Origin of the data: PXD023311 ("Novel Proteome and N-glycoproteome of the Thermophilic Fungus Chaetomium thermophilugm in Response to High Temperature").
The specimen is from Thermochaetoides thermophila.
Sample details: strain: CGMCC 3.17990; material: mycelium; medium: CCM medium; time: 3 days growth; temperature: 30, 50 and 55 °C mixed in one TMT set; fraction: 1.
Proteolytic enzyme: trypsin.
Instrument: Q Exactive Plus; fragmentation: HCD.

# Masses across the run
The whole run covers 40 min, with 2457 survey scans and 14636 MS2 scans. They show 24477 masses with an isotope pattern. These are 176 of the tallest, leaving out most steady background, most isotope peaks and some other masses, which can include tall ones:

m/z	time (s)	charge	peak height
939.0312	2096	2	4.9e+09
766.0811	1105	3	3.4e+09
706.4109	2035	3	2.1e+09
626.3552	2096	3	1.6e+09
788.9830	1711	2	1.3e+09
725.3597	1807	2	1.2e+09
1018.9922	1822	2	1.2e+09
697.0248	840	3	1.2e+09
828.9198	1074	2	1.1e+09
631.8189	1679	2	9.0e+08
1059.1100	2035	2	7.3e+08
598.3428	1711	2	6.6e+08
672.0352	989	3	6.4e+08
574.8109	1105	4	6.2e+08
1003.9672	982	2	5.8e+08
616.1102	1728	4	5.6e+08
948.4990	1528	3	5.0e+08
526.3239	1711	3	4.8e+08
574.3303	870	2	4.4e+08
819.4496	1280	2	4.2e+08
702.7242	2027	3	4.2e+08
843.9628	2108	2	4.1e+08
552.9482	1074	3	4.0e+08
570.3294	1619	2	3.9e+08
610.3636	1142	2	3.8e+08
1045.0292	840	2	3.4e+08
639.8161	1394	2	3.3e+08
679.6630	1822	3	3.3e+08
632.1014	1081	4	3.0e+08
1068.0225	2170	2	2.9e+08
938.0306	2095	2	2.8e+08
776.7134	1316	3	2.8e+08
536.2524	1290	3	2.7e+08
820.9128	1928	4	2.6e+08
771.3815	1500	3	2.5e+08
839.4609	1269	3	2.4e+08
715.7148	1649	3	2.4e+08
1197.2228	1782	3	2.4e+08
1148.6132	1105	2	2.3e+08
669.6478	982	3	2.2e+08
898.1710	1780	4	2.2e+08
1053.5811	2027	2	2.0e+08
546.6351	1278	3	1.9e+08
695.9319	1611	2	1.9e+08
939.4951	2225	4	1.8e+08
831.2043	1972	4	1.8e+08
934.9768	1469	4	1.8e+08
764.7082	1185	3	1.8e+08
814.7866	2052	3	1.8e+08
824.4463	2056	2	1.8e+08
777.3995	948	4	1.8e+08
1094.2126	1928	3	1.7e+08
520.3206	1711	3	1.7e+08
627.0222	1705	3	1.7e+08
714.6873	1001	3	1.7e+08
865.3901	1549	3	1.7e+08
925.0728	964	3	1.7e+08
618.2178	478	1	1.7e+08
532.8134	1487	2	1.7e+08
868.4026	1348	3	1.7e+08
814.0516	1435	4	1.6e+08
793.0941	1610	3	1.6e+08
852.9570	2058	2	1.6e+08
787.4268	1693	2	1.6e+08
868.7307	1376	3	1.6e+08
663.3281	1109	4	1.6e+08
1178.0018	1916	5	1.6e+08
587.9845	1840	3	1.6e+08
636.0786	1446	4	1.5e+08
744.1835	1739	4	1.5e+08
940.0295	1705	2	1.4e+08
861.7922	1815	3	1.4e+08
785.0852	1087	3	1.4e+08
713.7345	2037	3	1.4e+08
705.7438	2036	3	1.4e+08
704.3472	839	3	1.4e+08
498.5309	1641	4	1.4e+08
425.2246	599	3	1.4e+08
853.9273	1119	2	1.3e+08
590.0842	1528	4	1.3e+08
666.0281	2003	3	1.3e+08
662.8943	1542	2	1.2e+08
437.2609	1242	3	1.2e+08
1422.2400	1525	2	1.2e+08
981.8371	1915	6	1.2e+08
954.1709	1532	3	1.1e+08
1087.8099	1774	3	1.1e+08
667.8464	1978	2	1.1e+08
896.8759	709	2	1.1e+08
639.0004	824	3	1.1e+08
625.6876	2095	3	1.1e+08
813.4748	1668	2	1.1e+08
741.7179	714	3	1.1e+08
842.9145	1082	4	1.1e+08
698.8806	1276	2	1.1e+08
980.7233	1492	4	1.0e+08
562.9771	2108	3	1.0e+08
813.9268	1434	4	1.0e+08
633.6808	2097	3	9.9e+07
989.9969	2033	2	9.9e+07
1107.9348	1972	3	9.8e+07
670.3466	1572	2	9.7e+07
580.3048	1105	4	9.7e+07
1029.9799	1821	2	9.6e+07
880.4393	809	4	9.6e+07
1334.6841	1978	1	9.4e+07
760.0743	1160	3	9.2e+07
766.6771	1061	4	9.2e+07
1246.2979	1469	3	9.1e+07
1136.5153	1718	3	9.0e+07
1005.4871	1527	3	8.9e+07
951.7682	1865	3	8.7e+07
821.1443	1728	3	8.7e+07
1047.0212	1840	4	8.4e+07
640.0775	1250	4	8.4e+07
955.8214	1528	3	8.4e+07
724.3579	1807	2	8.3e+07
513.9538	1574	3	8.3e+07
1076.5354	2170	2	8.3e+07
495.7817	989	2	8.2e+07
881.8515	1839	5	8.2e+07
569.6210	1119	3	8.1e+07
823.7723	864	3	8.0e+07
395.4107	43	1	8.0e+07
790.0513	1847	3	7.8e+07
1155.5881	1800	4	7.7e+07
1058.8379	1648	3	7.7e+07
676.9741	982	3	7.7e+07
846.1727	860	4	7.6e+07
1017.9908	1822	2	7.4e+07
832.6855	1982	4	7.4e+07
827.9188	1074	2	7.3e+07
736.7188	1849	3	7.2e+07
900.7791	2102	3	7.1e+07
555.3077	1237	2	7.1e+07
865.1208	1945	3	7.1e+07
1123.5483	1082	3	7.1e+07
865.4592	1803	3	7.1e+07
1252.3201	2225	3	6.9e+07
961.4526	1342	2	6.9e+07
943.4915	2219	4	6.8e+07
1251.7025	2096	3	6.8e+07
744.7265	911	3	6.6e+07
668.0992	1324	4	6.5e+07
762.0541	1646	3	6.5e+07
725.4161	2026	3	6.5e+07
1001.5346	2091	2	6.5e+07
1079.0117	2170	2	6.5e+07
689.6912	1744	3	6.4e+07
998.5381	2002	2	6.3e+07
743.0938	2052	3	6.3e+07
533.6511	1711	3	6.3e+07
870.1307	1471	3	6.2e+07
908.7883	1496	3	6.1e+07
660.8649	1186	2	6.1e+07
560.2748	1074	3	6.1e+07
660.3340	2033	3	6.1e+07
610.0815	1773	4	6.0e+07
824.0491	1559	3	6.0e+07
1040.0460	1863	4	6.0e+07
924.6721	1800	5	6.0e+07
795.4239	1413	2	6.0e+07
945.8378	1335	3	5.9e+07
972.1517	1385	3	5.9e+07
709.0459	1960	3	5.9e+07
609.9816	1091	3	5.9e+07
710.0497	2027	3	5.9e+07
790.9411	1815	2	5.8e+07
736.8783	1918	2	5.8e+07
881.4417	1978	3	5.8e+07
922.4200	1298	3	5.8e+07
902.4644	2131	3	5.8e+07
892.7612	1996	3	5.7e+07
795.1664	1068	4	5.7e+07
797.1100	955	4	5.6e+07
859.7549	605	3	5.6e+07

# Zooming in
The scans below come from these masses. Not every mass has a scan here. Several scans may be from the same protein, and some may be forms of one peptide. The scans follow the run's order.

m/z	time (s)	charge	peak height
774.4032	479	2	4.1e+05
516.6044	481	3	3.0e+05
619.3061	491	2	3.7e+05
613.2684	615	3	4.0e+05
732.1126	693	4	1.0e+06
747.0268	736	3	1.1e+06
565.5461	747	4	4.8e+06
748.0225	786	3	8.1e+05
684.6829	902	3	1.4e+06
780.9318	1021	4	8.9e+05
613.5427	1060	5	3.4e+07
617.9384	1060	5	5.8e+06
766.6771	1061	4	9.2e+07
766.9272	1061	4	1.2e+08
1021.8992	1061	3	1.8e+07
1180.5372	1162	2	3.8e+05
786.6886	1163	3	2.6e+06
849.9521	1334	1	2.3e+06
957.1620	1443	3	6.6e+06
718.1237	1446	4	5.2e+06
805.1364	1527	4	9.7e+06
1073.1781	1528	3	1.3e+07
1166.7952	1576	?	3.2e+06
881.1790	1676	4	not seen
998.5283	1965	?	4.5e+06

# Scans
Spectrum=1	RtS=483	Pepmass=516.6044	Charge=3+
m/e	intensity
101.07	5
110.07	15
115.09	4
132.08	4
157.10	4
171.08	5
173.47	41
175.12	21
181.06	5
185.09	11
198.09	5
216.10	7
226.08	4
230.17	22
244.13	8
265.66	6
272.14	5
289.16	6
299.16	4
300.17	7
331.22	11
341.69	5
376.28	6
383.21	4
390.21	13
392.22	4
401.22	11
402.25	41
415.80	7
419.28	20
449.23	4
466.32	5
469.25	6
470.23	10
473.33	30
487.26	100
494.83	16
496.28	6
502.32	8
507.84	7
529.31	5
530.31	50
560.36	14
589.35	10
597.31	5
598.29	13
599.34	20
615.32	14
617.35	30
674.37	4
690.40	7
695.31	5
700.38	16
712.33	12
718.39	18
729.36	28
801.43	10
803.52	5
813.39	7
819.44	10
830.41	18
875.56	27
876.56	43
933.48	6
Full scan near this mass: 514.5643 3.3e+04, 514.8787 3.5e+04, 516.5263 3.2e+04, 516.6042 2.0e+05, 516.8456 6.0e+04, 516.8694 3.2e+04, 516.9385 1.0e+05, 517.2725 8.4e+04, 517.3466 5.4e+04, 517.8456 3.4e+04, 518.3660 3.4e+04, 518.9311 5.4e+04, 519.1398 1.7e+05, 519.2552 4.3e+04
Match: (tmt)-TAQSTTNQPTNR (99%)
Marked peaks: 101.07 = Imm-Q, 175.12 = y1, 198.09 = QS-H2O internal, 216.10 = QS internal, 230.17 = cleaved tag, 244.13 = y4 2+, 272.14 = y2-NH3, 289.16 = y2, 299.16 = y5-H2O 2+, 331.22 = b1, 390.21 = y3, 402.25 = b2, 469.25 = y4-H2O, 470.23 = y4-NH3, 487.26 = y4, 502.32 = a3, 530.31 = b3, 589.35 = a4, 597.31 = y5-H2O, 598.29 = y5-NH3, 599.34 = b4-H2O, 615.32 = y5, 617.35 = b4, 690.40 = a5, 700.38 = b5-H2O, 712.33 = y6-NH3, 718.39 = b5, 729.36 = y6, 801.43 = b6-H2O, 813.39 = y7-NH3, 819.44 = b6, 830.41 = y7, 933.48 = b7

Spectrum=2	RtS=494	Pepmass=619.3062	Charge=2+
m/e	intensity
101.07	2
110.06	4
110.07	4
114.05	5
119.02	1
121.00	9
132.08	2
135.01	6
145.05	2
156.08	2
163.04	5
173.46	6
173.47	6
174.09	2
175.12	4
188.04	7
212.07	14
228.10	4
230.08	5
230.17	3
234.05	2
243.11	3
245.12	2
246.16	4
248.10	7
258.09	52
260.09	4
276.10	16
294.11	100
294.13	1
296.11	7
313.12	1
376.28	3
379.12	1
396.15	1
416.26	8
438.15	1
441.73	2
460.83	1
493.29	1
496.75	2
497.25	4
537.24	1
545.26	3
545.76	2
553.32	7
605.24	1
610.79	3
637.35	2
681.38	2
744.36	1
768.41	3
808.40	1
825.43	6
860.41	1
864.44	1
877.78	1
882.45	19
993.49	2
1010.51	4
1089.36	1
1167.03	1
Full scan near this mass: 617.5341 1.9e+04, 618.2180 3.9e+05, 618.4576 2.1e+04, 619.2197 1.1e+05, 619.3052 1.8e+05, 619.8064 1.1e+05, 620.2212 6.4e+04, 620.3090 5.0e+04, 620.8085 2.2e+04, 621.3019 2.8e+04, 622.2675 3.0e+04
Match: (ac)-ANQGGSQHGIAR (99%)
Marked peaks: 101.07 = Imm-Q, 110.07 = Imm-H, 114.05 = b1, 175.12 = y1, 228.10 = b2, 243.11 = QGG internal, 246.16 = y2, 396.15 = b4-NH3, 416.26 = y4, 441.73 = y9 2+, 496.75 = y10-H2O 2+, 497.25 = y10-NH3 2+, 553.32 = y5, 610.79 = parent-NH3 2+, 681.38 = y6, 768.41 = y7, 825.43 = y8, 864.44 = y9-H2O, 882.45 = y9, 993.49 = y10-NH3, 1010.51 = y10

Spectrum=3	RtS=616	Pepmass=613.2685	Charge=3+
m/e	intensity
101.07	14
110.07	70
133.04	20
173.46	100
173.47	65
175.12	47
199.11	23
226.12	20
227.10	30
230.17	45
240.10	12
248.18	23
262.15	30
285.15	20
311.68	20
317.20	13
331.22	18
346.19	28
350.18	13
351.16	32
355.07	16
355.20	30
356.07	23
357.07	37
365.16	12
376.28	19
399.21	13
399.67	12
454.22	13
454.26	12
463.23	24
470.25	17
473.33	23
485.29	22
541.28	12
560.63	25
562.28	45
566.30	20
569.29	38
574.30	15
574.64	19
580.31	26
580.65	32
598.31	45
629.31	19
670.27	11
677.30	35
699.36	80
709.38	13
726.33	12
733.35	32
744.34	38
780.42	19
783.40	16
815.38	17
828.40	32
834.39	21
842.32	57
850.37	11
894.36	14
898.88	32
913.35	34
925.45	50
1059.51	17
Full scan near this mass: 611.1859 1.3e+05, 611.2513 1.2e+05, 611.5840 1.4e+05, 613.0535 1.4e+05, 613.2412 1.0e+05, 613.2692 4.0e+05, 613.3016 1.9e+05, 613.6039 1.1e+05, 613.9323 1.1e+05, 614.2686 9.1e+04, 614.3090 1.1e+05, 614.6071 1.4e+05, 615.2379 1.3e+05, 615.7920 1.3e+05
Match: (tmt)-SS(ph)GEGDAPETGAAHSR (90%); alternatively (tmt)-S(ph)SGEGDAPETGAAHSR (5%)
Marked peaks, taking the likeliest candidate: 110.07 = Imm-H, 175.12 = y1, 230.17 = cleaved tag, 262.15 = y2, 317.20 = b1, 350.18 = y7 2+, 399.21 = y3, 454.22 = y9-H2O 2+, 463.23 = y9 2+, 470.25 = y4, 541.28 = y5, 598.31 = y6, 629.31 = b5-H3PO4, 670.27 = b4, 699.36 = y7, 744.34 = b6-H3PO4, 815.38 = b7-H3PO4, 828.40 = y8, 842.32 = b6, 913.35 = b7, 925.45 = y9

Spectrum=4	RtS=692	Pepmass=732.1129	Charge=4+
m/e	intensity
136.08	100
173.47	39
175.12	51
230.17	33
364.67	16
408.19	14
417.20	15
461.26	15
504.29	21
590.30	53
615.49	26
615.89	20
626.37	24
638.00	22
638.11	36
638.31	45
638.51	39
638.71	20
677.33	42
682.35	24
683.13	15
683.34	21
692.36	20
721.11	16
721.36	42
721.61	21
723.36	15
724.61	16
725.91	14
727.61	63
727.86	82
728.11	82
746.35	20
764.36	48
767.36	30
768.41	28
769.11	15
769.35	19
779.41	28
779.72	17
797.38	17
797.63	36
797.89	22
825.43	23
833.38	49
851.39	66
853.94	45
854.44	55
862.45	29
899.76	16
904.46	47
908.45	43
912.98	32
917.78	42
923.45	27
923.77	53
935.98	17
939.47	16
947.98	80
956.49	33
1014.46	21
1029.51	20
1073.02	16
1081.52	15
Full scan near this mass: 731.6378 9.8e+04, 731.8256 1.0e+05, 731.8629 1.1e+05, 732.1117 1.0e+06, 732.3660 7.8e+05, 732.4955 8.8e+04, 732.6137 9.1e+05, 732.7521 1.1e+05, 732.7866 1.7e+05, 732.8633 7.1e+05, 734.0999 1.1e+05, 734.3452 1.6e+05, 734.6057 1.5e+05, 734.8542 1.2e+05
Match: (tmt)-SSGESSSYSTGNSNTSRPQRPTGPVR (90%)
Marked peaks: 136.08 = Imm-Y, 175.12 = y1, 230.17 = cleaved tag, 461.26 = b3, 504.29 = y9 2+, 590.30 = b4, 626.37 = y6, 638.00 = y18 3+, 677.33 = b5, 692.36 = y19 3+, 721.36 = y20 3+, 727.61 = parent-H2O 4+, 727.86 = parent-NH3 4+, 728.11 = parent-NH3 4+ iso1, 746.35 = b6-H2O, 764.36 = b6, 767.36 = b20 3+, 768.41 = y14-NH3 2+, 825.43 = y15-NH3 2+, 851.39 = b7, 853.94 = y16-NH3 2+, 854.44 = y16-NH3 2+ iso1, 862.45 = y16 2+, 904.46 = y17-NH3 2+, 912.98 = y17 2+, 917.78 = b25 3+, 947.98 = y18-NH3 2+, 956.49 = y18 2+, 1014.46 = b8, 1029.51 = y19-NH3 2+, 1073.02 = y20-NH3 2+

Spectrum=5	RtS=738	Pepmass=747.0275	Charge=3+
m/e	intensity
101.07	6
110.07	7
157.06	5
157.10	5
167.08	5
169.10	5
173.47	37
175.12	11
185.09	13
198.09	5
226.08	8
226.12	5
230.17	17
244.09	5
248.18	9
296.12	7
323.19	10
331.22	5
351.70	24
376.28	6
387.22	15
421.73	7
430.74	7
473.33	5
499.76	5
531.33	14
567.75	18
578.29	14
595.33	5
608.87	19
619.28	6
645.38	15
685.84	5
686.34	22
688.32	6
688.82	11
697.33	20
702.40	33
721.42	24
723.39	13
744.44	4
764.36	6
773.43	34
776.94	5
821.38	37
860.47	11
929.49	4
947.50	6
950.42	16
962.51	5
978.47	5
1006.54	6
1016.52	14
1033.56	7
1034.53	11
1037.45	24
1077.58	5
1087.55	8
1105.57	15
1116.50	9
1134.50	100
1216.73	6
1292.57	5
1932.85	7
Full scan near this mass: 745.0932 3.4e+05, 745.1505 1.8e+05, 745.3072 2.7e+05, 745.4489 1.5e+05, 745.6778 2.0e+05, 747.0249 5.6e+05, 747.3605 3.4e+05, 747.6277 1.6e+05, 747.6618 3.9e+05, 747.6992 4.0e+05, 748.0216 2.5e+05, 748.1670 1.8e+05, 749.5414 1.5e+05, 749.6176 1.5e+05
Match: (tmt)-TTVNGASSSAPSEGGESTQSR (99%)
Marked peaks: 101.07 = Imm-Q, 157.10 = PS-CO internal, 167.08 = PS-H2O internal, 169.10 = AP internal, 175.12 = y1, 185.09 = PS internal, 226.08 = EGG-H2O internal, 230.17 = cleaved tag, 244.09 = EGG internal, 331.22 = b1, 531.33 = b3, 567.75 = y11 2+, 578.29 = y5, 645.38 = b4, 702.40 = b5, 764.36 = y7, 773.43 = b6, 821.38 = y8, 860.47 = b7, 929.49 = b8-H2O, 947.50 = b8, 950.42 = y9, 1006.54 = a9, 1016.52 = b9-H2O, 1034.53 = b9, 1037.45 = y10, 1077.58 = a10, 1087.55 = b10-H2O, 1105.57 = b10, 1116.50 = y11-H2O, 1134.50 = y11, 1292.57 = y13

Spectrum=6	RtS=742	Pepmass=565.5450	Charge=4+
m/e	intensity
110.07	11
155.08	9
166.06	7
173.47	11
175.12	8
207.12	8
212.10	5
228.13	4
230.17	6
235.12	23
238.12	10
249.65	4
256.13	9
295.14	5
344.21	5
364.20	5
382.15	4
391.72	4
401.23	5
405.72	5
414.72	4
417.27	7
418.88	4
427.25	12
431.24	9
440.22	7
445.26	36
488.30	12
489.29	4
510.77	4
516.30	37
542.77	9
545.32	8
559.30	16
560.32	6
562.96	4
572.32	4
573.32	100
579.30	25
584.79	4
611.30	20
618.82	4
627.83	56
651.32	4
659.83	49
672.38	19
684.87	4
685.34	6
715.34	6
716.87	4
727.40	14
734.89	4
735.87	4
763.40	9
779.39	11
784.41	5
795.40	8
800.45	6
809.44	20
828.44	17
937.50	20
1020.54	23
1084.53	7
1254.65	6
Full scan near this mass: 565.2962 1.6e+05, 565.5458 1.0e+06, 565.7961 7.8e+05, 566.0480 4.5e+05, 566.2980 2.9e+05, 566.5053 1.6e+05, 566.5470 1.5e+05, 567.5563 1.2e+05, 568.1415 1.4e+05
Match: (tmt)-GGTAGPGTLPHM(ox)QHLQQQR (99%)
Marked peaks: 110.07 = Imm-H, 155.08 = GP internal, 175.12 = y1, 207.12 = PH-CO internal, 212.10 = GPG internal, 230.17 = cleaved tag, 235.12 = PH internal, 238.12 = PGT-H2O internal, 256.13 = PGT internal, 344.21 = b2, 382.15 = PHM(ox) internal, 417.27 = a3, 427.25 = b3-H2O, 431.24 = y3, 440.22 = y10 3+, 445.26 = b3, 488.30 = a4, 510.77 = y8-CH4SO 2+, 516.30 = b4, 542.77 = y8 2+, 545.32 = a5, 559.30 = y4, 562.96 = y14 3+, 573.32 = b5, 579.30 = y9-CH4SO 2+, 611.30 = y9 2+, 627.83 = y10-CH4SO 2+, 651.32 = y10-NH3 2+, 659.83 = y10 2+, 672.38 = y5, 716.87 = b13-H2O 2+, 727.40 = b7, 763.40 = y13-CH4SO 2+, 795.40 = y13 2+, 800.45 = a8, 809.44 = y6, 828.44 = b8, 937.50 = y7, 1020.54 = y8-CH4SO, 1084.53 = y8, 1254.65 = y10-CH4SO

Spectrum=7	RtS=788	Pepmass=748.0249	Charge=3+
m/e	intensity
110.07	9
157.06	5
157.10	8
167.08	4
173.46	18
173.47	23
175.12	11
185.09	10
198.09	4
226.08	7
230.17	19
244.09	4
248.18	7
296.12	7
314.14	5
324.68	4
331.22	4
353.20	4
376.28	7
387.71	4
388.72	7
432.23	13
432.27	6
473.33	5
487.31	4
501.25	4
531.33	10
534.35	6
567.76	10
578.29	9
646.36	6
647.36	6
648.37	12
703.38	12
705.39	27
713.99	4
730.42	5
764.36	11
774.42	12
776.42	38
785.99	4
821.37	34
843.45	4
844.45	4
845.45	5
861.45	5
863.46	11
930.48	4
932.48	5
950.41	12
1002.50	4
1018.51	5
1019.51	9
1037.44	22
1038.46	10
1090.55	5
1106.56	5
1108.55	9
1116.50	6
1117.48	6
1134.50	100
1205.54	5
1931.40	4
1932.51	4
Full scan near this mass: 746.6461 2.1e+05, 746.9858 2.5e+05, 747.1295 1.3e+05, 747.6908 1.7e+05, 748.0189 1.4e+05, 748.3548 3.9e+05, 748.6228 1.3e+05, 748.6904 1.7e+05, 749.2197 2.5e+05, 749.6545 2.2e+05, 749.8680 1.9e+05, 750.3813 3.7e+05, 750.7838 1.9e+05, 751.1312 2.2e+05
Match: (tmt)-TTVN(deam)GASSSAPSEGGESTQSR as its M+2 isotope (90%)
Marked peaks: 157.10 = PS-CO internal, 167.08 = PS-H2O internal, 175.12 = y1, 185.09 = PS internal, 230.17 = cleaved tag, 244.09 = N(deam)GA internal, 296.12 = PSE-H2O internal, 314.14 = PSE internal, 331.22 = b1, 432.27 = b2, 531.33 = b3, 567.76 = y11 2+, 578.29 = y5, 646.36 = b4, 647.36 = b4 iso1, 648.37 = b4 iso2, 703.38 = b5, 764.36 = y7, 774.42 = b6, 821.37 = y8, 843.45 = b7-H2O, 844.45 = b7-H2O iso1, 845.45 = b7-H2O iso2, 861.45 = b7, 930.48 = b8-H2O, 950.41 = y9, 1037.44 = y10, 1106.56 = b10, 1116.50 = y11-H2O, 1117.48 = y11-NH3, 1134.50 = y11, 1205.54 = y12

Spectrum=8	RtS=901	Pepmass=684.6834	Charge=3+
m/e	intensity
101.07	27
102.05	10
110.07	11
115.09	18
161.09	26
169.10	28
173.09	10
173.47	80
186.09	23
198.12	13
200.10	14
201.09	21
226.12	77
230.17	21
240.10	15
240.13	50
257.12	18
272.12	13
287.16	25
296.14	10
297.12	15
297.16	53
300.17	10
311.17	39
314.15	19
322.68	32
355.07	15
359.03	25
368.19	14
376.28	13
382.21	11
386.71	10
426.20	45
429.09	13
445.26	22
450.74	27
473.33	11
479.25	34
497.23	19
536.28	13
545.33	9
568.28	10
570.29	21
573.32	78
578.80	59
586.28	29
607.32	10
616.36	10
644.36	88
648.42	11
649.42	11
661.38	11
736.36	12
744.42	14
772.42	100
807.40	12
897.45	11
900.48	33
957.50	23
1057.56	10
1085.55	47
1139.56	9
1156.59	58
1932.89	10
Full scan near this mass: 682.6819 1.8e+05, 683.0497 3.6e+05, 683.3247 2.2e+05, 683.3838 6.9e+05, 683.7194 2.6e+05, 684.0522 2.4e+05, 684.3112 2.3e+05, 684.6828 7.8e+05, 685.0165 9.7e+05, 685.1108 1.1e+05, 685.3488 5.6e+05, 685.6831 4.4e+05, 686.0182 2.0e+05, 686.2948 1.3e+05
Match: (tmt)-SQQAQQGQAPAAAPQAEAA (99%)
Marked peaks: 101.07 = Imm-Q, 102.05 = Imm-E, 161.09 = y2, 230.17 = cleaved tag, 240.13 = APA internal, 257.12 = GQA internal, 272.12 = y3-H2O, 297.16 = QAP internal, 311.17 = APAA internal, 314.15 = QQG internal, 368.19 = QAPA internal, 426.20 = PQAE internal, 445.26 = b2, 497.23 = PQAEA internal, 536.28 = PAAAPQ internal, 545.33 = a3, 568.28 = y6-H2O, 573.32 = b3, 586.28 = y6, 616.36 = a4, 644.36 = b4, 744.42 = a5, 772.42 = b5, 900.48 = b6, 957.50 = b7, 1057.56 = a8, 1085.55 = b8, 1139.56 = b9-NH3, 1156.59 = b9

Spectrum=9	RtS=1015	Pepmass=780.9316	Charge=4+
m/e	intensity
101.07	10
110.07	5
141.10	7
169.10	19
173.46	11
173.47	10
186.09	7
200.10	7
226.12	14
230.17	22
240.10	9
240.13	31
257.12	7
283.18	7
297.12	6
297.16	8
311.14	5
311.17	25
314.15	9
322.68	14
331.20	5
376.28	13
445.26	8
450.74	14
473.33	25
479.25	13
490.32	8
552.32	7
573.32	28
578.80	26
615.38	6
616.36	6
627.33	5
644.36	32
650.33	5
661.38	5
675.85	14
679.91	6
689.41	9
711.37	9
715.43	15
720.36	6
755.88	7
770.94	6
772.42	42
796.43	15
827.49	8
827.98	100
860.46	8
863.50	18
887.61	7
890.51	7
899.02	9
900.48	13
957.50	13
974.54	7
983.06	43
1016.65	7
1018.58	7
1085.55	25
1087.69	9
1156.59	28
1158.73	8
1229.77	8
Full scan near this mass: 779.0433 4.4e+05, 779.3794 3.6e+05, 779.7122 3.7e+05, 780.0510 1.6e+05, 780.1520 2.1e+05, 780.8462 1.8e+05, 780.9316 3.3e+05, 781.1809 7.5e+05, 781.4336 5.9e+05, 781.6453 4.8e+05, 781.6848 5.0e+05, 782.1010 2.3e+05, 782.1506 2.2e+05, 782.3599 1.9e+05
Relative to scan 8, the neutral mass is about 1068.67 Da heavier. The peaks in common include that scan's b2, b3, b4, b5, b6, b7, b8 and b9. Moved by the same mass: that scan's y2 to 1229.77 (y7 here).
Match: (tmt)-SQQAQQGQAPAAAPQAEAAAE(cam)K(tmt)PK(tmt) (75%)
Marked peaks: 101.07 = Imm-Q, 141.10 = AP-CO internal, 169.10 = AP internal, 186.09 = QG internal, 200.10 = QA internal, 226.12 = PQ internal, 230.17 = cleaved tag, 240.13 = APA internal, 257.12 = QQ internal, 297.16 = QAP internal, 311.17 = APAA internal, 314.15 = QQG internal, 376.28 = y1, 445.26 = b2, 473.33 = y2, 552.32 = y11 3+, 573.32 = b3, 615.38 = y7 2+, 616.36 = a4, 627.33 = b4-NH3, 644.36 = b4, 679.91 = y8 2+, 715.43 = y9 2+, 770.94 = y10-NH3 2+, 772.42 = b5, 827.98 = y11 2+, 863.50 = y12 2+, 899.02 = y13 2+, 900.48 = b6, 957.50 = b7, 983.06 = y15 2+, 1016.65 = y4, 1018.58 = y16 2+, 1085.55 = b8, 1087.69 = y5, 1156.59 = b9, 1158.73 = y6, 1229.77 = y7

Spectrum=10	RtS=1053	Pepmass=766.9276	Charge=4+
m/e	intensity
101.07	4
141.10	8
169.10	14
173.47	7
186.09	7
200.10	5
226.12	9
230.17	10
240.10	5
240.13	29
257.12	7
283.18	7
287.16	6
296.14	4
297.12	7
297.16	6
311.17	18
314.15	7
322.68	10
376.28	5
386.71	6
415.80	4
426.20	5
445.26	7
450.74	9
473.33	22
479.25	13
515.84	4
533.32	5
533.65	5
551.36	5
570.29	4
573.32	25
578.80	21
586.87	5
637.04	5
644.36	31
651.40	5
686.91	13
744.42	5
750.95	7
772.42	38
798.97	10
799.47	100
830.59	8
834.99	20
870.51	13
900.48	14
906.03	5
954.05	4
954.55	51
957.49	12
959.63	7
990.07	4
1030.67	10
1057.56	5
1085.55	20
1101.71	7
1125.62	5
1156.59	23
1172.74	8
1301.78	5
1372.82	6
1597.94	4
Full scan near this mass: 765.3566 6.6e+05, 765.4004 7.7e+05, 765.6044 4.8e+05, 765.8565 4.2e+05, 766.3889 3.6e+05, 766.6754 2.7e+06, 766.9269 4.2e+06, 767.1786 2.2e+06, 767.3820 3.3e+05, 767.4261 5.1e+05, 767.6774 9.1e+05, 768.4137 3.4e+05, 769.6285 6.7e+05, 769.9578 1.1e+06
Match: (tmt)-SQQAQQGQAPAAAPQAEAAAEK(tmt)PK(tmt) as its M+1 isotope (99%)
Marked peaks: 101.07 = Imm-Q, 141.10 = AP-CO internal, 169.10 = AP internal, 186.09 = QG internal, 200.10 = QA internal, 226.12 = PQ internal, 230.17 = cleaved tag, 240.13 = APA internal, 257.12 = QQ internal, 297.16 = QAP internal, 311.17 = APAA internal, 314.15 = QQG internal, 376.28 = y1, 415.80 = y3 2+, 426.20 = PQAE internal, 445.26 = b2, 473.33 = y2, 515.84 = y5 2+, 533.32 = y11 3+, 533.65 = y11 3+ iso1, 551.36 = y6 2+, 573.32 = b3, 586.87 = y7 2+, 644.36 = b4, 651.40 = y8 2+, 686.91 = y9 2+, 744.42 = a5, 750.95 = y10 2+, 772.42 = b5, 799.47 = y11 2+, 830.59 = y3, 834.99 = y12 2+, 870.51 = y13 2+, 900.48 = b6, 906.03 = y14 2+, 954.55 = y15 2+, 957.49 = b7, 959.63 = y4, 990.07 = y16 2+, 1030.67 = y5, 1057.56 = a8, 1085.55 = b8, 1101.71 = y6, 1156.59 = b9, 1172.74 = y7, 1301.78 = y8, 1372.82 = y9, 1597.94 = y11

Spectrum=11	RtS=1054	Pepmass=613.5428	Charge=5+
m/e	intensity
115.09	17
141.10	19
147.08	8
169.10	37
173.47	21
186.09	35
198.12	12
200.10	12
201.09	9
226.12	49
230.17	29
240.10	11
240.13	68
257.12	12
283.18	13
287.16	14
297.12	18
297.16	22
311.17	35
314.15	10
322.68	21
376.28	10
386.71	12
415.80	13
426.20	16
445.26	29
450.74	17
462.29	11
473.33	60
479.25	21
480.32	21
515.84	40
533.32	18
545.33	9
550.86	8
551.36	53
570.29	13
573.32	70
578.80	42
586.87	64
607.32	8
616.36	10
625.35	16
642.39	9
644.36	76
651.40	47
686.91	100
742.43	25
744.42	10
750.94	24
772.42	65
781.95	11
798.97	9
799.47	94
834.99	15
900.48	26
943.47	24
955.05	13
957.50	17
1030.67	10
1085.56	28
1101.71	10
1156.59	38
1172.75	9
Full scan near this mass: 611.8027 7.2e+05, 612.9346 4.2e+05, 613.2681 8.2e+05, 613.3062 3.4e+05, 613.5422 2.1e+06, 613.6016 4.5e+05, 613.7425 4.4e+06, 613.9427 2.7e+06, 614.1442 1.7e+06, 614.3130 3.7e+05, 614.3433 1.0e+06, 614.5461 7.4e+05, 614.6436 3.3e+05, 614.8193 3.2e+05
Compared with scan 8, the neutral mass is about 1011.65 Da heavier. The peaks in common include that scan's b2, b3, b4, b5, b6, b7, b8 and b9. Moved by the same mass: that scan's y2 to 1172.75 (y7 here).
Match: (tmt)-SQQAQQGQAPAAAPQAEAAAEK(tmt)PK(tmt) (99%)
Marked peaks: 141.10 = AP-CO internal, 169.10 = AP internal, 186.09 = QG internal, 198.12 = PQ-CO internal, 200.10 = QA internal, 201.09 = AE internal, 226.12 = PQ internal, 230.17 = cleaved tag, 240.13 = APA internal, 257.12 = QQ internal, 297.16 = QAP internal, 311.17 = APAA internal, 314.15 = QQG internal, 376.28 = y1, 415.80 = y3 2+, 426.20 = PQAE internal, 445.26 = b2, 473.33 = y2, 480.32 = y4 2+, 515.84 = y5 2+, 533.32 = y11 3+, 545.33 = a3, 551.36 = y6 2+, 573.32 = b3, 586.87 = y7 2+, 616.36 = a4, 642.39 = y8-H2O 2+, 644.36 = b4, 651.40 = y8 2+, 686.91 = y9 2+, 742.43 = y10-NH3 2+, 744.42 = a5, 750.94 = y10 2+, 772.42 = b5, 799.47 = y11 2+, 834.99 = y12 2+, 900.48 = b6, 957.50 = b7, 1030.67 = y5, 1085.56 = b8, 1101.71 = y6, 1156.59 = b9, 1172.75 = y7

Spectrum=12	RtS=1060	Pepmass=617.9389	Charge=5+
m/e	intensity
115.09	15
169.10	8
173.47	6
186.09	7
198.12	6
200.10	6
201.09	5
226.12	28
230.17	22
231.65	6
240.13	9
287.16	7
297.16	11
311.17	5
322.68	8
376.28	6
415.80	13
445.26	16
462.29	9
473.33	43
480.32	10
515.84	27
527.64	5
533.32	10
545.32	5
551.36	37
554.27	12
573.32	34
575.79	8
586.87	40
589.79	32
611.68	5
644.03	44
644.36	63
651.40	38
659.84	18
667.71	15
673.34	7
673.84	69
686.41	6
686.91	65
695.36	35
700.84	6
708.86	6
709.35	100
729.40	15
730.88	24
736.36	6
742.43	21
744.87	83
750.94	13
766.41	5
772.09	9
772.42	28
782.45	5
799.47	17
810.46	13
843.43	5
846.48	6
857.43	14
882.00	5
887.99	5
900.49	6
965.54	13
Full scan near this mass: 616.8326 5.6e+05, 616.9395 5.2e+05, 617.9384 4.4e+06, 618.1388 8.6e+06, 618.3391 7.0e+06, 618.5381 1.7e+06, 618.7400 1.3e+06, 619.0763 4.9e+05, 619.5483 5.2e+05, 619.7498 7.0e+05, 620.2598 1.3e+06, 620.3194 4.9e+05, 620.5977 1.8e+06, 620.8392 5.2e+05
Match: not identified

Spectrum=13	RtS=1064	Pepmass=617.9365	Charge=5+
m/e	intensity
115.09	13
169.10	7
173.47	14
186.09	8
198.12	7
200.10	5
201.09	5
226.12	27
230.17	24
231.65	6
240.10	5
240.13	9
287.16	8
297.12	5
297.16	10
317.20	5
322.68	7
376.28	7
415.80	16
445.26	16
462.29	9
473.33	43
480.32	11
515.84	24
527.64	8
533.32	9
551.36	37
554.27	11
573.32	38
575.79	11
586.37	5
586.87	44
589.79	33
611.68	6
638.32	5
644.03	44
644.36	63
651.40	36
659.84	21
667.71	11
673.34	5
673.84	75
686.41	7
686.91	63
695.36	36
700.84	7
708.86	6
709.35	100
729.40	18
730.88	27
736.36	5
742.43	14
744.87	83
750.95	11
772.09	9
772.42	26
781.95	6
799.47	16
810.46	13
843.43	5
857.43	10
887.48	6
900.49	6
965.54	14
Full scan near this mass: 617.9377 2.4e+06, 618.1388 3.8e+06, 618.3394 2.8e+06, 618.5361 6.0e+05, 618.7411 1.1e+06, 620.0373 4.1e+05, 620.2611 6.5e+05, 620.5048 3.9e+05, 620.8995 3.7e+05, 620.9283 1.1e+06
Match: not identified

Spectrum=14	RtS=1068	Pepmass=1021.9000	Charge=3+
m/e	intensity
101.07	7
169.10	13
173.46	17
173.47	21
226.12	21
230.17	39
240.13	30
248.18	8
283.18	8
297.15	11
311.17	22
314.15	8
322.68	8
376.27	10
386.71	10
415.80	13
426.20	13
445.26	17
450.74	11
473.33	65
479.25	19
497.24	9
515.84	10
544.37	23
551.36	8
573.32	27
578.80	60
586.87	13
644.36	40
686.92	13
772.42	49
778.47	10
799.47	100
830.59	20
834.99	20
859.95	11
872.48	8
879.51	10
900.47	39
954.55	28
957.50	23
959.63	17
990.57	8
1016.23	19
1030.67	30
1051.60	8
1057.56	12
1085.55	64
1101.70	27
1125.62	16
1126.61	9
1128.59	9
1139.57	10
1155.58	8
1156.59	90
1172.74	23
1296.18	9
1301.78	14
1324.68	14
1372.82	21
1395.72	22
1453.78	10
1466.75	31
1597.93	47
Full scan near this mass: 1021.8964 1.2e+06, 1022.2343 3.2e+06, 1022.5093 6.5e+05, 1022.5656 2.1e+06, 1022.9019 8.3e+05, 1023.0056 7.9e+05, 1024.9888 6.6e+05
The same neutral mass as scan 11, in a different charge state and at about the same time. Recurring here: scan 11's y5 2+, y6, y6 2+, y7, y7 2+, y9 2+, y11 2+ and y12 2+.
Match: (tmt)-SQQAQQGQAPAAAPQAEAAAEK(tmt)PK(tmt) (99%)
Marked peaks: 101.07 = Imm-Q, 169.10 = AP internal, 226.12 = PQ internal, 230.17 = cleaved tag, 240.13 = APA internal, 297.15 = QAP internal, 311.17 = APAA internal, 314.15 = QQG internal, 376.27 = y1, 415.80 = y3 2+, 426.20 = PQAE internal, 445.26 = b2, 473.33 = y2, 497.24 = PQAEA internal, 515.84 = y5 2+, 551.36 = y6 2+, 573.32 = b3, 586.87 = y7 2+, 644.36 = b4, 686.92 = y9 2+, 772.42 = b5, 799.47 = y11 2+, 830.59 = y3, 834.99 = y12 2+, 872.48 = a6, 900.47 = b6, 954.55 = y15 2+, 957.50 = b7, 959.63 = y4, 1016.23 = parent-NH3 3+, 1030.67 = y5, 1057.56 = a8, 1085.55 = b8, 1101.70 = y6, 1128.59 = a9, 1139.57 = b9-NH3, 1156.59 = b9, 1172.74 = y7, 1296.18 = b22 2+, 1301.78 = y8, 1324.68 = b11, 1372.82 = y9, 1395.72 = b12, 1466.75 = b13, 1597.93 = y11

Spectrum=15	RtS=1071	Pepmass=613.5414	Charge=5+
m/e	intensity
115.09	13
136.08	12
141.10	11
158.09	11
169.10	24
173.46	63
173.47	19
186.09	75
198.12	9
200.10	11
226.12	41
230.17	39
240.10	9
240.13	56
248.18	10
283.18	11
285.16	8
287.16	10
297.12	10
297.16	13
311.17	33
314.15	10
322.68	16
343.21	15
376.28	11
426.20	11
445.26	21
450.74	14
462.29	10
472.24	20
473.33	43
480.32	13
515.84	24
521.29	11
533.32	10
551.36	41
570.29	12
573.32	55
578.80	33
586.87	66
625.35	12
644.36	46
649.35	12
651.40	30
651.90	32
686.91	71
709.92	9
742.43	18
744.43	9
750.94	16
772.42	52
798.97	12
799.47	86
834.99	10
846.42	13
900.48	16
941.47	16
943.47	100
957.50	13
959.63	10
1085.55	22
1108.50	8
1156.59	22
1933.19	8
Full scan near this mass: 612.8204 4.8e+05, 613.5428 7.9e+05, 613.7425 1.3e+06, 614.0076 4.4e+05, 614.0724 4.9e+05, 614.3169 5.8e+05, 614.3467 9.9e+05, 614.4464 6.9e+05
The same precursor as scan 11 and at about the same time. The peaks in common include that scan's y6 2+, y7 2+, y8 2+, y9 2+, y10 2+, y11 2+, y11 3+ and y12 2+.
Match: (tmt)-SQQAQQGQAPAAAPQAEAAAEK(tmt)PK(tmt) (99%)
Marked peaks: 141.10 = AP-CO internal, 158.09 = QG-CO internal, 169.10 = AP internal, 186.09 = QG internal, 198.12 = PQ-CO internal, 200.10 = QA internal, 226.12 = PQ internal, 230.17 = cleaved tag, 240.13 = APA internal, 297.16 = QAP internal, 311.17 = APAA internal, 314.15 = QQG internal, 376.28 = y1, 426.20 = PQAE internal, 445.26 = b2, 473.33 = y2, 480.32 = y4 2+, 515.84 = y5 2+, 533.32 = y11 3+, 551.36 = y6 2+, 573.32 = b3, 586.87 = y7 2+, 644.36 = b4, 651.40 = y8 2+, 651.90 = y8 2+ iso1, 686.91 = y9 2+, 742.43 = y10-NH3 2+, 750.94 = y10 2+, 772.42 = b5, 799.47 = y11 2+, 834.99 = y12 2+, 900.48 = b6, 957.50 = b7, 959.63 = y4, 1085.55 = b8, 1156.59 = b9

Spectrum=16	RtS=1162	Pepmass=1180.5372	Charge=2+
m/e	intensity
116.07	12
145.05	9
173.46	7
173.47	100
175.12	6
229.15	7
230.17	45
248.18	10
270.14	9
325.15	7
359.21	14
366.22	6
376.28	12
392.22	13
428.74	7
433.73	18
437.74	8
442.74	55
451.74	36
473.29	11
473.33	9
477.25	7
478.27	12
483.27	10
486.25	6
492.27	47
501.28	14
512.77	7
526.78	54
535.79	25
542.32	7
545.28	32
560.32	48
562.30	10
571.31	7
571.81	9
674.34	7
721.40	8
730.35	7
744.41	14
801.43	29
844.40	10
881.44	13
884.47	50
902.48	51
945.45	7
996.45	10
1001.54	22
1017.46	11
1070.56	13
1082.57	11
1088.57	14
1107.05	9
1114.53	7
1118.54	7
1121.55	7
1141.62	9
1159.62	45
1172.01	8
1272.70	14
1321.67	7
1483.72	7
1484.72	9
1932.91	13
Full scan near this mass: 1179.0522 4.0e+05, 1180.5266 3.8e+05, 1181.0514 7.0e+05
Match: (tmt)-EADQGNTWC(cam)ADC(cam)GSSNK(tmt) as its M+2 isotope (99%)
Marked peaks: 230.17 = cleaved tag, 359.21 = b1, 376.28 = y1, 473.29 = y2-NH3, 545.28 = b3, 560.32 = y3-NH3, 721.40 = y5, 844.40 = b6, 881.44 = y6, 945.45 = b7, 996.45 = y7

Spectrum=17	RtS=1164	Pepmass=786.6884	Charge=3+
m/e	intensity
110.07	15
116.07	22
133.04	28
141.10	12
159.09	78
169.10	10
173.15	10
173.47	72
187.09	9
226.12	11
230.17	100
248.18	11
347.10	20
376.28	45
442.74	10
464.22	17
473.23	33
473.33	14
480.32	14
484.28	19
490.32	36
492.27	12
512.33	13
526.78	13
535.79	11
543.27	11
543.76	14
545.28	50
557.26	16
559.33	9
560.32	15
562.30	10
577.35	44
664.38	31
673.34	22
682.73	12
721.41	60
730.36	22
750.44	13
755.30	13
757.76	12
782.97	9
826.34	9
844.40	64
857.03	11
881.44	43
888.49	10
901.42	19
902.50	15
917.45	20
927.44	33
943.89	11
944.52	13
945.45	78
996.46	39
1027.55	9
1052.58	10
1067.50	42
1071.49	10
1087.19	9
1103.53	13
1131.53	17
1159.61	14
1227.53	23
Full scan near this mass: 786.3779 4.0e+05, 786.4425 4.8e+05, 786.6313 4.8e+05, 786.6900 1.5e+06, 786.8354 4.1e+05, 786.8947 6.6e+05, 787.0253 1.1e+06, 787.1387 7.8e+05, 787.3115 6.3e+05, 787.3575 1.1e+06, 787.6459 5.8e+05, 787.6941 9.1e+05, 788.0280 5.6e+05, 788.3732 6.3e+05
Match: (tmt)-EADQGNTWC(cam)ADC(cam)GSSNK(tmt) (99%)
Marked peaks: 133.04 = Imm-C(cam), 159.09 = Imm-W, 230.17 = cleaved tag, 347.10 = C(cam)AD internal, 376.28 = y1, 490.32 = y2, 545.28 = b3, 560.32 = y3-NH3, 577.35 = y3, 664.38 = y4, 673.34 = b4, 721.41 = y5, 730.36 = b5, 844.40 = b6, 881.44 = y6, 917.45 = a7, 927.44 = b7-H2O, 945.45 = b7, 996.46 = y7, 1067.50 = y8, 1103.53 = a8, 1131.53 = b8, 1227.53 = y9

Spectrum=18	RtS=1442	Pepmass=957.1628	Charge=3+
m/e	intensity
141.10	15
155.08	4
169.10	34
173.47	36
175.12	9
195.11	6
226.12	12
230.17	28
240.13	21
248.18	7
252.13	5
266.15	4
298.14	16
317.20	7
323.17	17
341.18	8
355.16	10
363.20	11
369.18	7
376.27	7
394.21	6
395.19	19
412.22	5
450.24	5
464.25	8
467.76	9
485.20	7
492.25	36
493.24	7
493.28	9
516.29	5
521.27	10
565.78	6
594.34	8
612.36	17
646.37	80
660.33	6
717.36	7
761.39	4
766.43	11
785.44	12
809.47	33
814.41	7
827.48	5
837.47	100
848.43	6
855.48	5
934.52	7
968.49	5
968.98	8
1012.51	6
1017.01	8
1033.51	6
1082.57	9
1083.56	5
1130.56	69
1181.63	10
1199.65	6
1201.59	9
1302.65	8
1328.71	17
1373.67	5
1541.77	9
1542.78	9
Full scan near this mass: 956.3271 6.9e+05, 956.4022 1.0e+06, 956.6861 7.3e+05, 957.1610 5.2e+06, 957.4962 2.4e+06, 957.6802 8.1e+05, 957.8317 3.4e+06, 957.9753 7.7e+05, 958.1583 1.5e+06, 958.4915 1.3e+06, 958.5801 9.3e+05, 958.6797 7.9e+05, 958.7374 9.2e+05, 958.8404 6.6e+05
Match: (tmt)-SPPTPGAPPPAEPAATAPGQSDPVFQR (99%)
Marked peaks: 141.10 = AP-CO internal, 155.08 = PG internal, 169.10 = AP internal, 175.12 = y1, 195.11 = PP internal, 226.12 = PGA internal, 230.17 = cleaved tag, 240.13 = PAA internal, 266.15 = APP internal, 298.14 = PAE internal, 317.20 = b1, 323.17 = PGAP internal, 341.18 = PAAT internal, 363.20 = APPP internal, 369.18 = AEPA internal, 395.19 = PPAE internal, 412.22 = PAATA internal, 450.24 = y3, 485.20 = PGQSD internal, 492.25 = PPPAE internal, 521.27 = PPTPGA internal, 565.78 = y10 2+, 594.34 = b4-H2O, 612.36 = b4, 646.37 = y5, 761.39 = y6, 766.43 = b6, 809.47 = a7, 837.47 = b7, 848.43 = y7, 934.52 = b8, 968.49 = y19 2+, 968.98 = y19 2+ iso1, 1017.01 = y20 2+, 1033.51 = y9, 1130.56 = y10, 1199.65 = b11, 1201.59 = y11, 1302.65 = y12, 1328.71 = b12, 1373.67 = y13, 1541.77 = y15, 1542.78 = y15 iso1

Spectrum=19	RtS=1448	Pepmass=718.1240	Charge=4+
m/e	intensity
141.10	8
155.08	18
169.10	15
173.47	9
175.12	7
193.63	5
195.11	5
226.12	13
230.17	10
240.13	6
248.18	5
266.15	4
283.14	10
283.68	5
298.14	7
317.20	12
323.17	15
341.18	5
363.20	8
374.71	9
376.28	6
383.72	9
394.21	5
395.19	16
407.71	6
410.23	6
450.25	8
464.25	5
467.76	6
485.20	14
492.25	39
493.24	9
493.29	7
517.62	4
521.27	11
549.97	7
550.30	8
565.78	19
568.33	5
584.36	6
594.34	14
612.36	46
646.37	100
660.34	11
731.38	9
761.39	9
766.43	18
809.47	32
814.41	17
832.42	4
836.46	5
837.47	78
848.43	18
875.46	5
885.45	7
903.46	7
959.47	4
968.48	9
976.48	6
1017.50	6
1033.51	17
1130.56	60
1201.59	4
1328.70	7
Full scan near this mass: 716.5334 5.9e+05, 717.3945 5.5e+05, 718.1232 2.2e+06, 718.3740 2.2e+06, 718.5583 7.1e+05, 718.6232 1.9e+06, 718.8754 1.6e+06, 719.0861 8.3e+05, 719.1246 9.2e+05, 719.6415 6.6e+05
Same neutral mass as scan 18, in a different charge state and at about the same time. Shared peaks include that scan's y5, y6, y7, y9, y10, y10 2+, y11 and y19 2+.
Match: (tmt)-SPPTPGAPPPAEPAATAPGQSDPVFQR (99%)
Marked peaks: 141.10 = AP-CO internal, 155.08 = PG internal, 169.10 = AP internal, 175.12 = y1, 195.11 = PP internal, 226.12 = PGA internal, 230.17 = cleaved tag, 240.13 = PAA internal, 266.15 = APP internal, 283.14 = PGQ internal, 298.14 = PAE internal, 317.20 = b1, 323.17 = PGAP internal, 341.18 = PAAT internal, 363.20 = APPP internal, 395.19 = PPAE internal, 450.25 = y3, 485.20 = PGQSD internal, 492.25 = PPPAE internal, 521.27 = PPTPGA internal, 565.78 = y10 2+, 584.36 = a4, 594.34 = b4-H2O, 612.36 = b4, 646.37 = y5, 761.39 = y6, 766.43 = b6, 809.47 = a7, 837.47 = b7, 848.43 = y7, 959.47 = y8-NH3, 968.48 = y19 2+, 976.48 = y8, 1033.51 = y9, 1130.56 = y10, 1201.59 = y11, 1328.70 = b12

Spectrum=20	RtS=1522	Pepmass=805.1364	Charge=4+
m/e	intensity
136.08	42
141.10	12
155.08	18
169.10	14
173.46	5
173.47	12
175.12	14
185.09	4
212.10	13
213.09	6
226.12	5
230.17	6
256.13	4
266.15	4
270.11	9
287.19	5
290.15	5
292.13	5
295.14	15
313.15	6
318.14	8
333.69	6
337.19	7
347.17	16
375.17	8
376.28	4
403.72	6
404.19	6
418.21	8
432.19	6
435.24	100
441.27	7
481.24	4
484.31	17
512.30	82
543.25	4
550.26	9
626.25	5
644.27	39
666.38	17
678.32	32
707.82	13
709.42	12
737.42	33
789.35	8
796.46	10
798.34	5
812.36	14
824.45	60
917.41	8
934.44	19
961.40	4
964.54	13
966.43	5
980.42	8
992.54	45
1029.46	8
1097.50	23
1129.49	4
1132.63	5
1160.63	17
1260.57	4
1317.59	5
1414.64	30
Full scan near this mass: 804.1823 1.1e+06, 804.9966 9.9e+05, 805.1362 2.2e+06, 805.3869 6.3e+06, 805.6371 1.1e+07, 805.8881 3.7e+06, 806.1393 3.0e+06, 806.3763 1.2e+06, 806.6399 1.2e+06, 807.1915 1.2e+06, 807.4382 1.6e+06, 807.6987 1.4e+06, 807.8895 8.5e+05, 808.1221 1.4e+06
Match: (tmt)-GPGAPGASPAPAPGGYGPDPGYYQQGADPYR (99%)
Marked peaks: 136.08 = Imm-Y, 141.10 = AP-CO internal, 155.08 = PG internal, 169.10 = AP internal, 175.12 = y1, 185.09 = SP internal, 212.10 = PGG internal, 213.09 = PD internal, 226.12 = PGA internal, 230.17 = cleaved tag, 256.13 = ASP internal, 266.15 = PAP internal, 270.11 = GPD internal, 287.19 = b1, 292.13 = YQ internal, 313.15 = PGAS internal, 318.14 = YGP internal, 337.19 = PAPA internal, 375.17 = PGGY internal, 418.21 = y3-NH3, 432.19 = PGGYG internal, 435.24 = y3, 441.27 = b3, 481.24 = PGASPA internal, 484.31 = a4, 512.30 = b4, 543.25 = PAPGGY internal, 550.26 = y4, 666.38 = b6, 678.32 = y6, 707.82 = y12 2+, 709.42 = a7, 737.42 = b7, 789.35 = y7-NH3, 796.46 = a8, 824.45 = b8, 917.41 = y8-NH3, 934.44 = y8, 964.54 = a10, 992.54 = b10, 1029.46 = y19 2+, 1097.50 = y9, 1132.63 = a12, 1160.63 = b12, 1260.57 = y10, 1317.59 = y11, 1414.64 = y12

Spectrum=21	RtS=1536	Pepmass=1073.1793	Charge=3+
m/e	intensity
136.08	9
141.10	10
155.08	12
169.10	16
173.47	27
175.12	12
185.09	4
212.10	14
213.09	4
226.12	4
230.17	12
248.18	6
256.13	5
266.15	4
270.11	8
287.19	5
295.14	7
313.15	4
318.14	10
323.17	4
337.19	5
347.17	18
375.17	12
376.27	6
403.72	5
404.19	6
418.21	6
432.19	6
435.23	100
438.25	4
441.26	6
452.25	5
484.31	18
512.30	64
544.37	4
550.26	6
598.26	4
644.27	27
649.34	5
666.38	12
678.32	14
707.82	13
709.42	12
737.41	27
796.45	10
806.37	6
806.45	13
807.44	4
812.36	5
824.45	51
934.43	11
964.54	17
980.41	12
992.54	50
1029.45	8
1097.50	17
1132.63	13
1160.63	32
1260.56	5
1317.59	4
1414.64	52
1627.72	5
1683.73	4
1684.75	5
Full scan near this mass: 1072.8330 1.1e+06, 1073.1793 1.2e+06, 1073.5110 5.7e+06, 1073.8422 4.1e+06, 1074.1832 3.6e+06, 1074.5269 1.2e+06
Same neutral mass as scan 20, at another charge and at about the same time. The peaks in common include that scan's y6, y8, y9, y10, y11, y12, y12 2+ and y19 2+.
Match: (tmt)-GPGAPGASPAPAPGGYGPDPGYYQQGADPYR (99%)
Marked peaks: 136.08 = Imm-Y, 141.10 = AP-CO internal, 155.08 = PG internal, 169.10 = AP internal, 175.12 = y1, 185.09 = SP internal, 212.10 = PGG internal, 213.09 = PD internal, 226.12 = PGA internal, 230.17 = cleaved tag, 256.13 = ASP internal, 266.15 = PAP internal, 270.11 = GPD internal, 287.19 = b1, 313.15 = PGAS internal, 318.14 = YGP internal, 323.17 = PGAP internal, 337.19 = PAPA internal, 375.17 = PGGY internal, 418.21 = y3-NH3, 432.19 = PGGYG internal, 435.23 = y3, 441.26 = b3, 484.31 = a4, 512.30 = b4, 550.26 = y4, 666.38 = b6, 678.32 = y6, 707.82 = y12 2+, 709.42 = a7, 737.41 = b7, 796.45 = a8, 806.37 = y7, 824.45 = b8, 934.43 = y8, 964.54 = a10, 992.54 = b10, 1029.45 = y19 2+, 1097.50 = y9, 1132.63 = a12, 1160.63 = b12, 1260.56 = y10, 1317.59 = y11, 1414.64 = y12, 1683.73 = y15, 1684.75 = y15 iso1

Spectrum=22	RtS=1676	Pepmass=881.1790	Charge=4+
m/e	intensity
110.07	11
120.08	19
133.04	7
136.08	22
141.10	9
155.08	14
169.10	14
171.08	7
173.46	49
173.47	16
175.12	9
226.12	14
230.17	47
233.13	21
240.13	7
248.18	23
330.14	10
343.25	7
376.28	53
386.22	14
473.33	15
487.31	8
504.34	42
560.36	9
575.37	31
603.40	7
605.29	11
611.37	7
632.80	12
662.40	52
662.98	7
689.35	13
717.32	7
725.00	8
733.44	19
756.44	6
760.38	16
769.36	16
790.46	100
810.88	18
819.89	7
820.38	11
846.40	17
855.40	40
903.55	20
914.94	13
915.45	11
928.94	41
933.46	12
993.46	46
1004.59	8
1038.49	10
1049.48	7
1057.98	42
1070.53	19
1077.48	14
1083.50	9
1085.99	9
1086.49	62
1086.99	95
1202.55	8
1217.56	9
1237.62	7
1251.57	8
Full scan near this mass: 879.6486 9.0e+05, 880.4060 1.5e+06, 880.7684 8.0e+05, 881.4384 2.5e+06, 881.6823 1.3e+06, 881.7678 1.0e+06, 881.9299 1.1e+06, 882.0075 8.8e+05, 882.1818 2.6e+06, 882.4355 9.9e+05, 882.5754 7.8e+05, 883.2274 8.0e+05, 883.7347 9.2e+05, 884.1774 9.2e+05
Match: (tmt)-EEN(deam)NTLHHGLC(cam)TAFEEGPYSTIGASAQK(tmt) as its M+1 isotope (30%); alternatively (tmt)-EENN(deam)TLHHGLC(cam)TAFEEGPYSTIGASAQK(tmt) as its M+1 isotope (25%); alternatively (tmt)-EEN(deam)N(deam)TLHHGLC(cam)TAFEEGPYSTIGASAQK(tmt) (10%)
Marked peaks, taking the likeliest candidate: 110.07 = Imm-H, 120.08 = Imm-F, 133.04 = Imm-C(cam), 136.08 = Imm-Y, 230.17 = cleaved tag, 376.28 = y1, 487.31 = y2-NH3, 504.34 = y2, 575.37 = y3, 662.40 = y4, 717.32 = b4, 733.44 = y5, 790.46 = y6, 903.55 = y7, 1004.59 = y8

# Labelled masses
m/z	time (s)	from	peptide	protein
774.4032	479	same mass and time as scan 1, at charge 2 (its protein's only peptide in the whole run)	(tmt)-TAQSTTNQPTNR	Putative integral membrane protein (G0RZT7) (rests on one peptide)
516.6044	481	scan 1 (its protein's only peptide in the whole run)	(tmt)-TAQSTTNQPTNR	Putative integral membrane protein (G0RZT7) (rests on one peptide)
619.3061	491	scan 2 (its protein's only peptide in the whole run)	(ac)-ANQGGSQHGIAR	Geranylgeranyl transferase type-2 subunit alpha (G0RXX9) (rests on one peptide)
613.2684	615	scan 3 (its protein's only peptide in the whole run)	(tmt)-SS(ph)GEGDAPETGAAHSR (site uncertain)	Uncharacterized protein (G0SBI2) (rests on one peptide)
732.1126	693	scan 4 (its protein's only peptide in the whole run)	(tmt)-SSGESSSYSTGNSNTSRPQRPTGPVR	MAP kinase kinase kinase (G0SEW1) (rests on one peptide)
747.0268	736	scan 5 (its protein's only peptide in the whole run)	(tmt)-TTVNGASSSAPSEGGESTQSR	NUP152 (rests on one peptide)
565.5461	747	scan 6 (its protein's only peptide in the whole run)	(tmt)-GGTAGPGTLPHM(ox)QHLQQQR	Uncharacterized protein (G0S0R0) (rests on one peptide)
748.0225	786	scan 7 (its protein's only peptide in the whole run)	(tmt)-TTVN(deam)GASSSAPSEGGESTQSR as its M+2 isotope	NUP152 (rests on one peptide)
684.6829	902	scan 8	(tmt)-SQQAQQGQAPAAAPQAEAA	Polyadenylate-binding protein (G0SAP2)
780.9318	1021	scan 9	(tmt)-SQQAQQGQAPAAAPQAEAAAE(cam)K(tmt)PK(tmt) (uncertain)	Polyadenylate-binding protein (G0SAP2), if the peptide is right
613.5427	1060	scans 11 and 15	(tmt)-SQQAQQGQAPAAAPQAEAAAEK(tmt)PK(tmt)	Polyadenylate-binding protein (G0SAP2)
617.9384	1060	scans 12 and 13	unknown	-
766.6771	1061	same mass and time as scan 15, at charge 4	(tmt)-SQQAQQGQAPAAAPQAEAAAEK(tmt)PK(tmt)	Polyadenylate-binding protein (G0SAP2)
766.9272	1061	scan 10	(tmt)-SQQAQQGQAPAAAPQAEAAAEK(tmt)PK(tmt) as its M+1 isotope	Polyadenylate-binding protein (G0SAP2)
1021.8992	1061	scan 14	(tmt)-SQQAQQGQAPAAAPQAEAAAEK(tmt)PK(tmt)	Polyadenylate-binding protein (G0SAP2)
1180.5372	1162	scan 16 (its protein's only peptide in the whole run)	(tmt)-EADQGNTWC(cam)ADC(cam)GSSNK(tmt) as its M+2 isotope	ADP-ribosylation factor GTPase-activating protein (G0SBP6) (rests on one peptide)
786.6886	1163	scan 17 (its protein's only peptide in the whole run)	(tmt)-EADQGNTWC(cam)ADC(cam)GSSNK(tmt)	ADP-ribosylation factor GTPase-activating protein (G0SBP6) (rests on one peptide)
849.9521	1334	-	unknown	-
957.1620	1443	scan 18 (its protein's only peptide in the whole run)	(tmt)-SPPTPGAPPPAEPAATAPGQSDPVFQR	Methyltransferase type 11 domain-containing protein (G0S016) (rests on one peptide)
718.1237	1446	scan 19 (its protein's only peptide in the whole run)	(tmt)-SPPTPGAPPPAEPAATAPGQSDPVFQR	Methyltransferase type 11 domain-containing protein (G0S016) (rests on one peptide)
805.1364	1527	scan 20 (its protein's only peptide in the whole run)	(tmt)-GPGAPGASPAPAPGGYGPDPGYYQQGADPYR	Chitin synthase (G0SDG1) (rests on one peptide)
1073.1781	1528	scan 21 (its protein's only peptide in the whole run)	(tmt)-GPGAPGASPAPAPGGYGPDPGYYQQGADPYR	Chitin synthase (G0SDG1) (rests on one peptide)
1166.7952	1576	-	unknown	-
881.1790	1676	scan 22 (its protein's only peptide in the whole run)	(tmt)-EEN(deam)NTLHHGLC(cam)TAFEEGPYSTIGASAQK(tmt) as its M+1 isotope (only a guess)	3-phytase (G0S8L4), if the peptide is right (rests on one peptide)
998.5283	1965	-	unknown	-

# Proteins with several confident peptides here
- Scans 8, 10, 11, 14 and 15: 2 peptides of Polyadenylate-binding protein (CTHT_0042990, G0SAP2, Chaetomium thermophilum). These scans cover residues 745-768 of its 777 residues. Scan 9 may belong here too.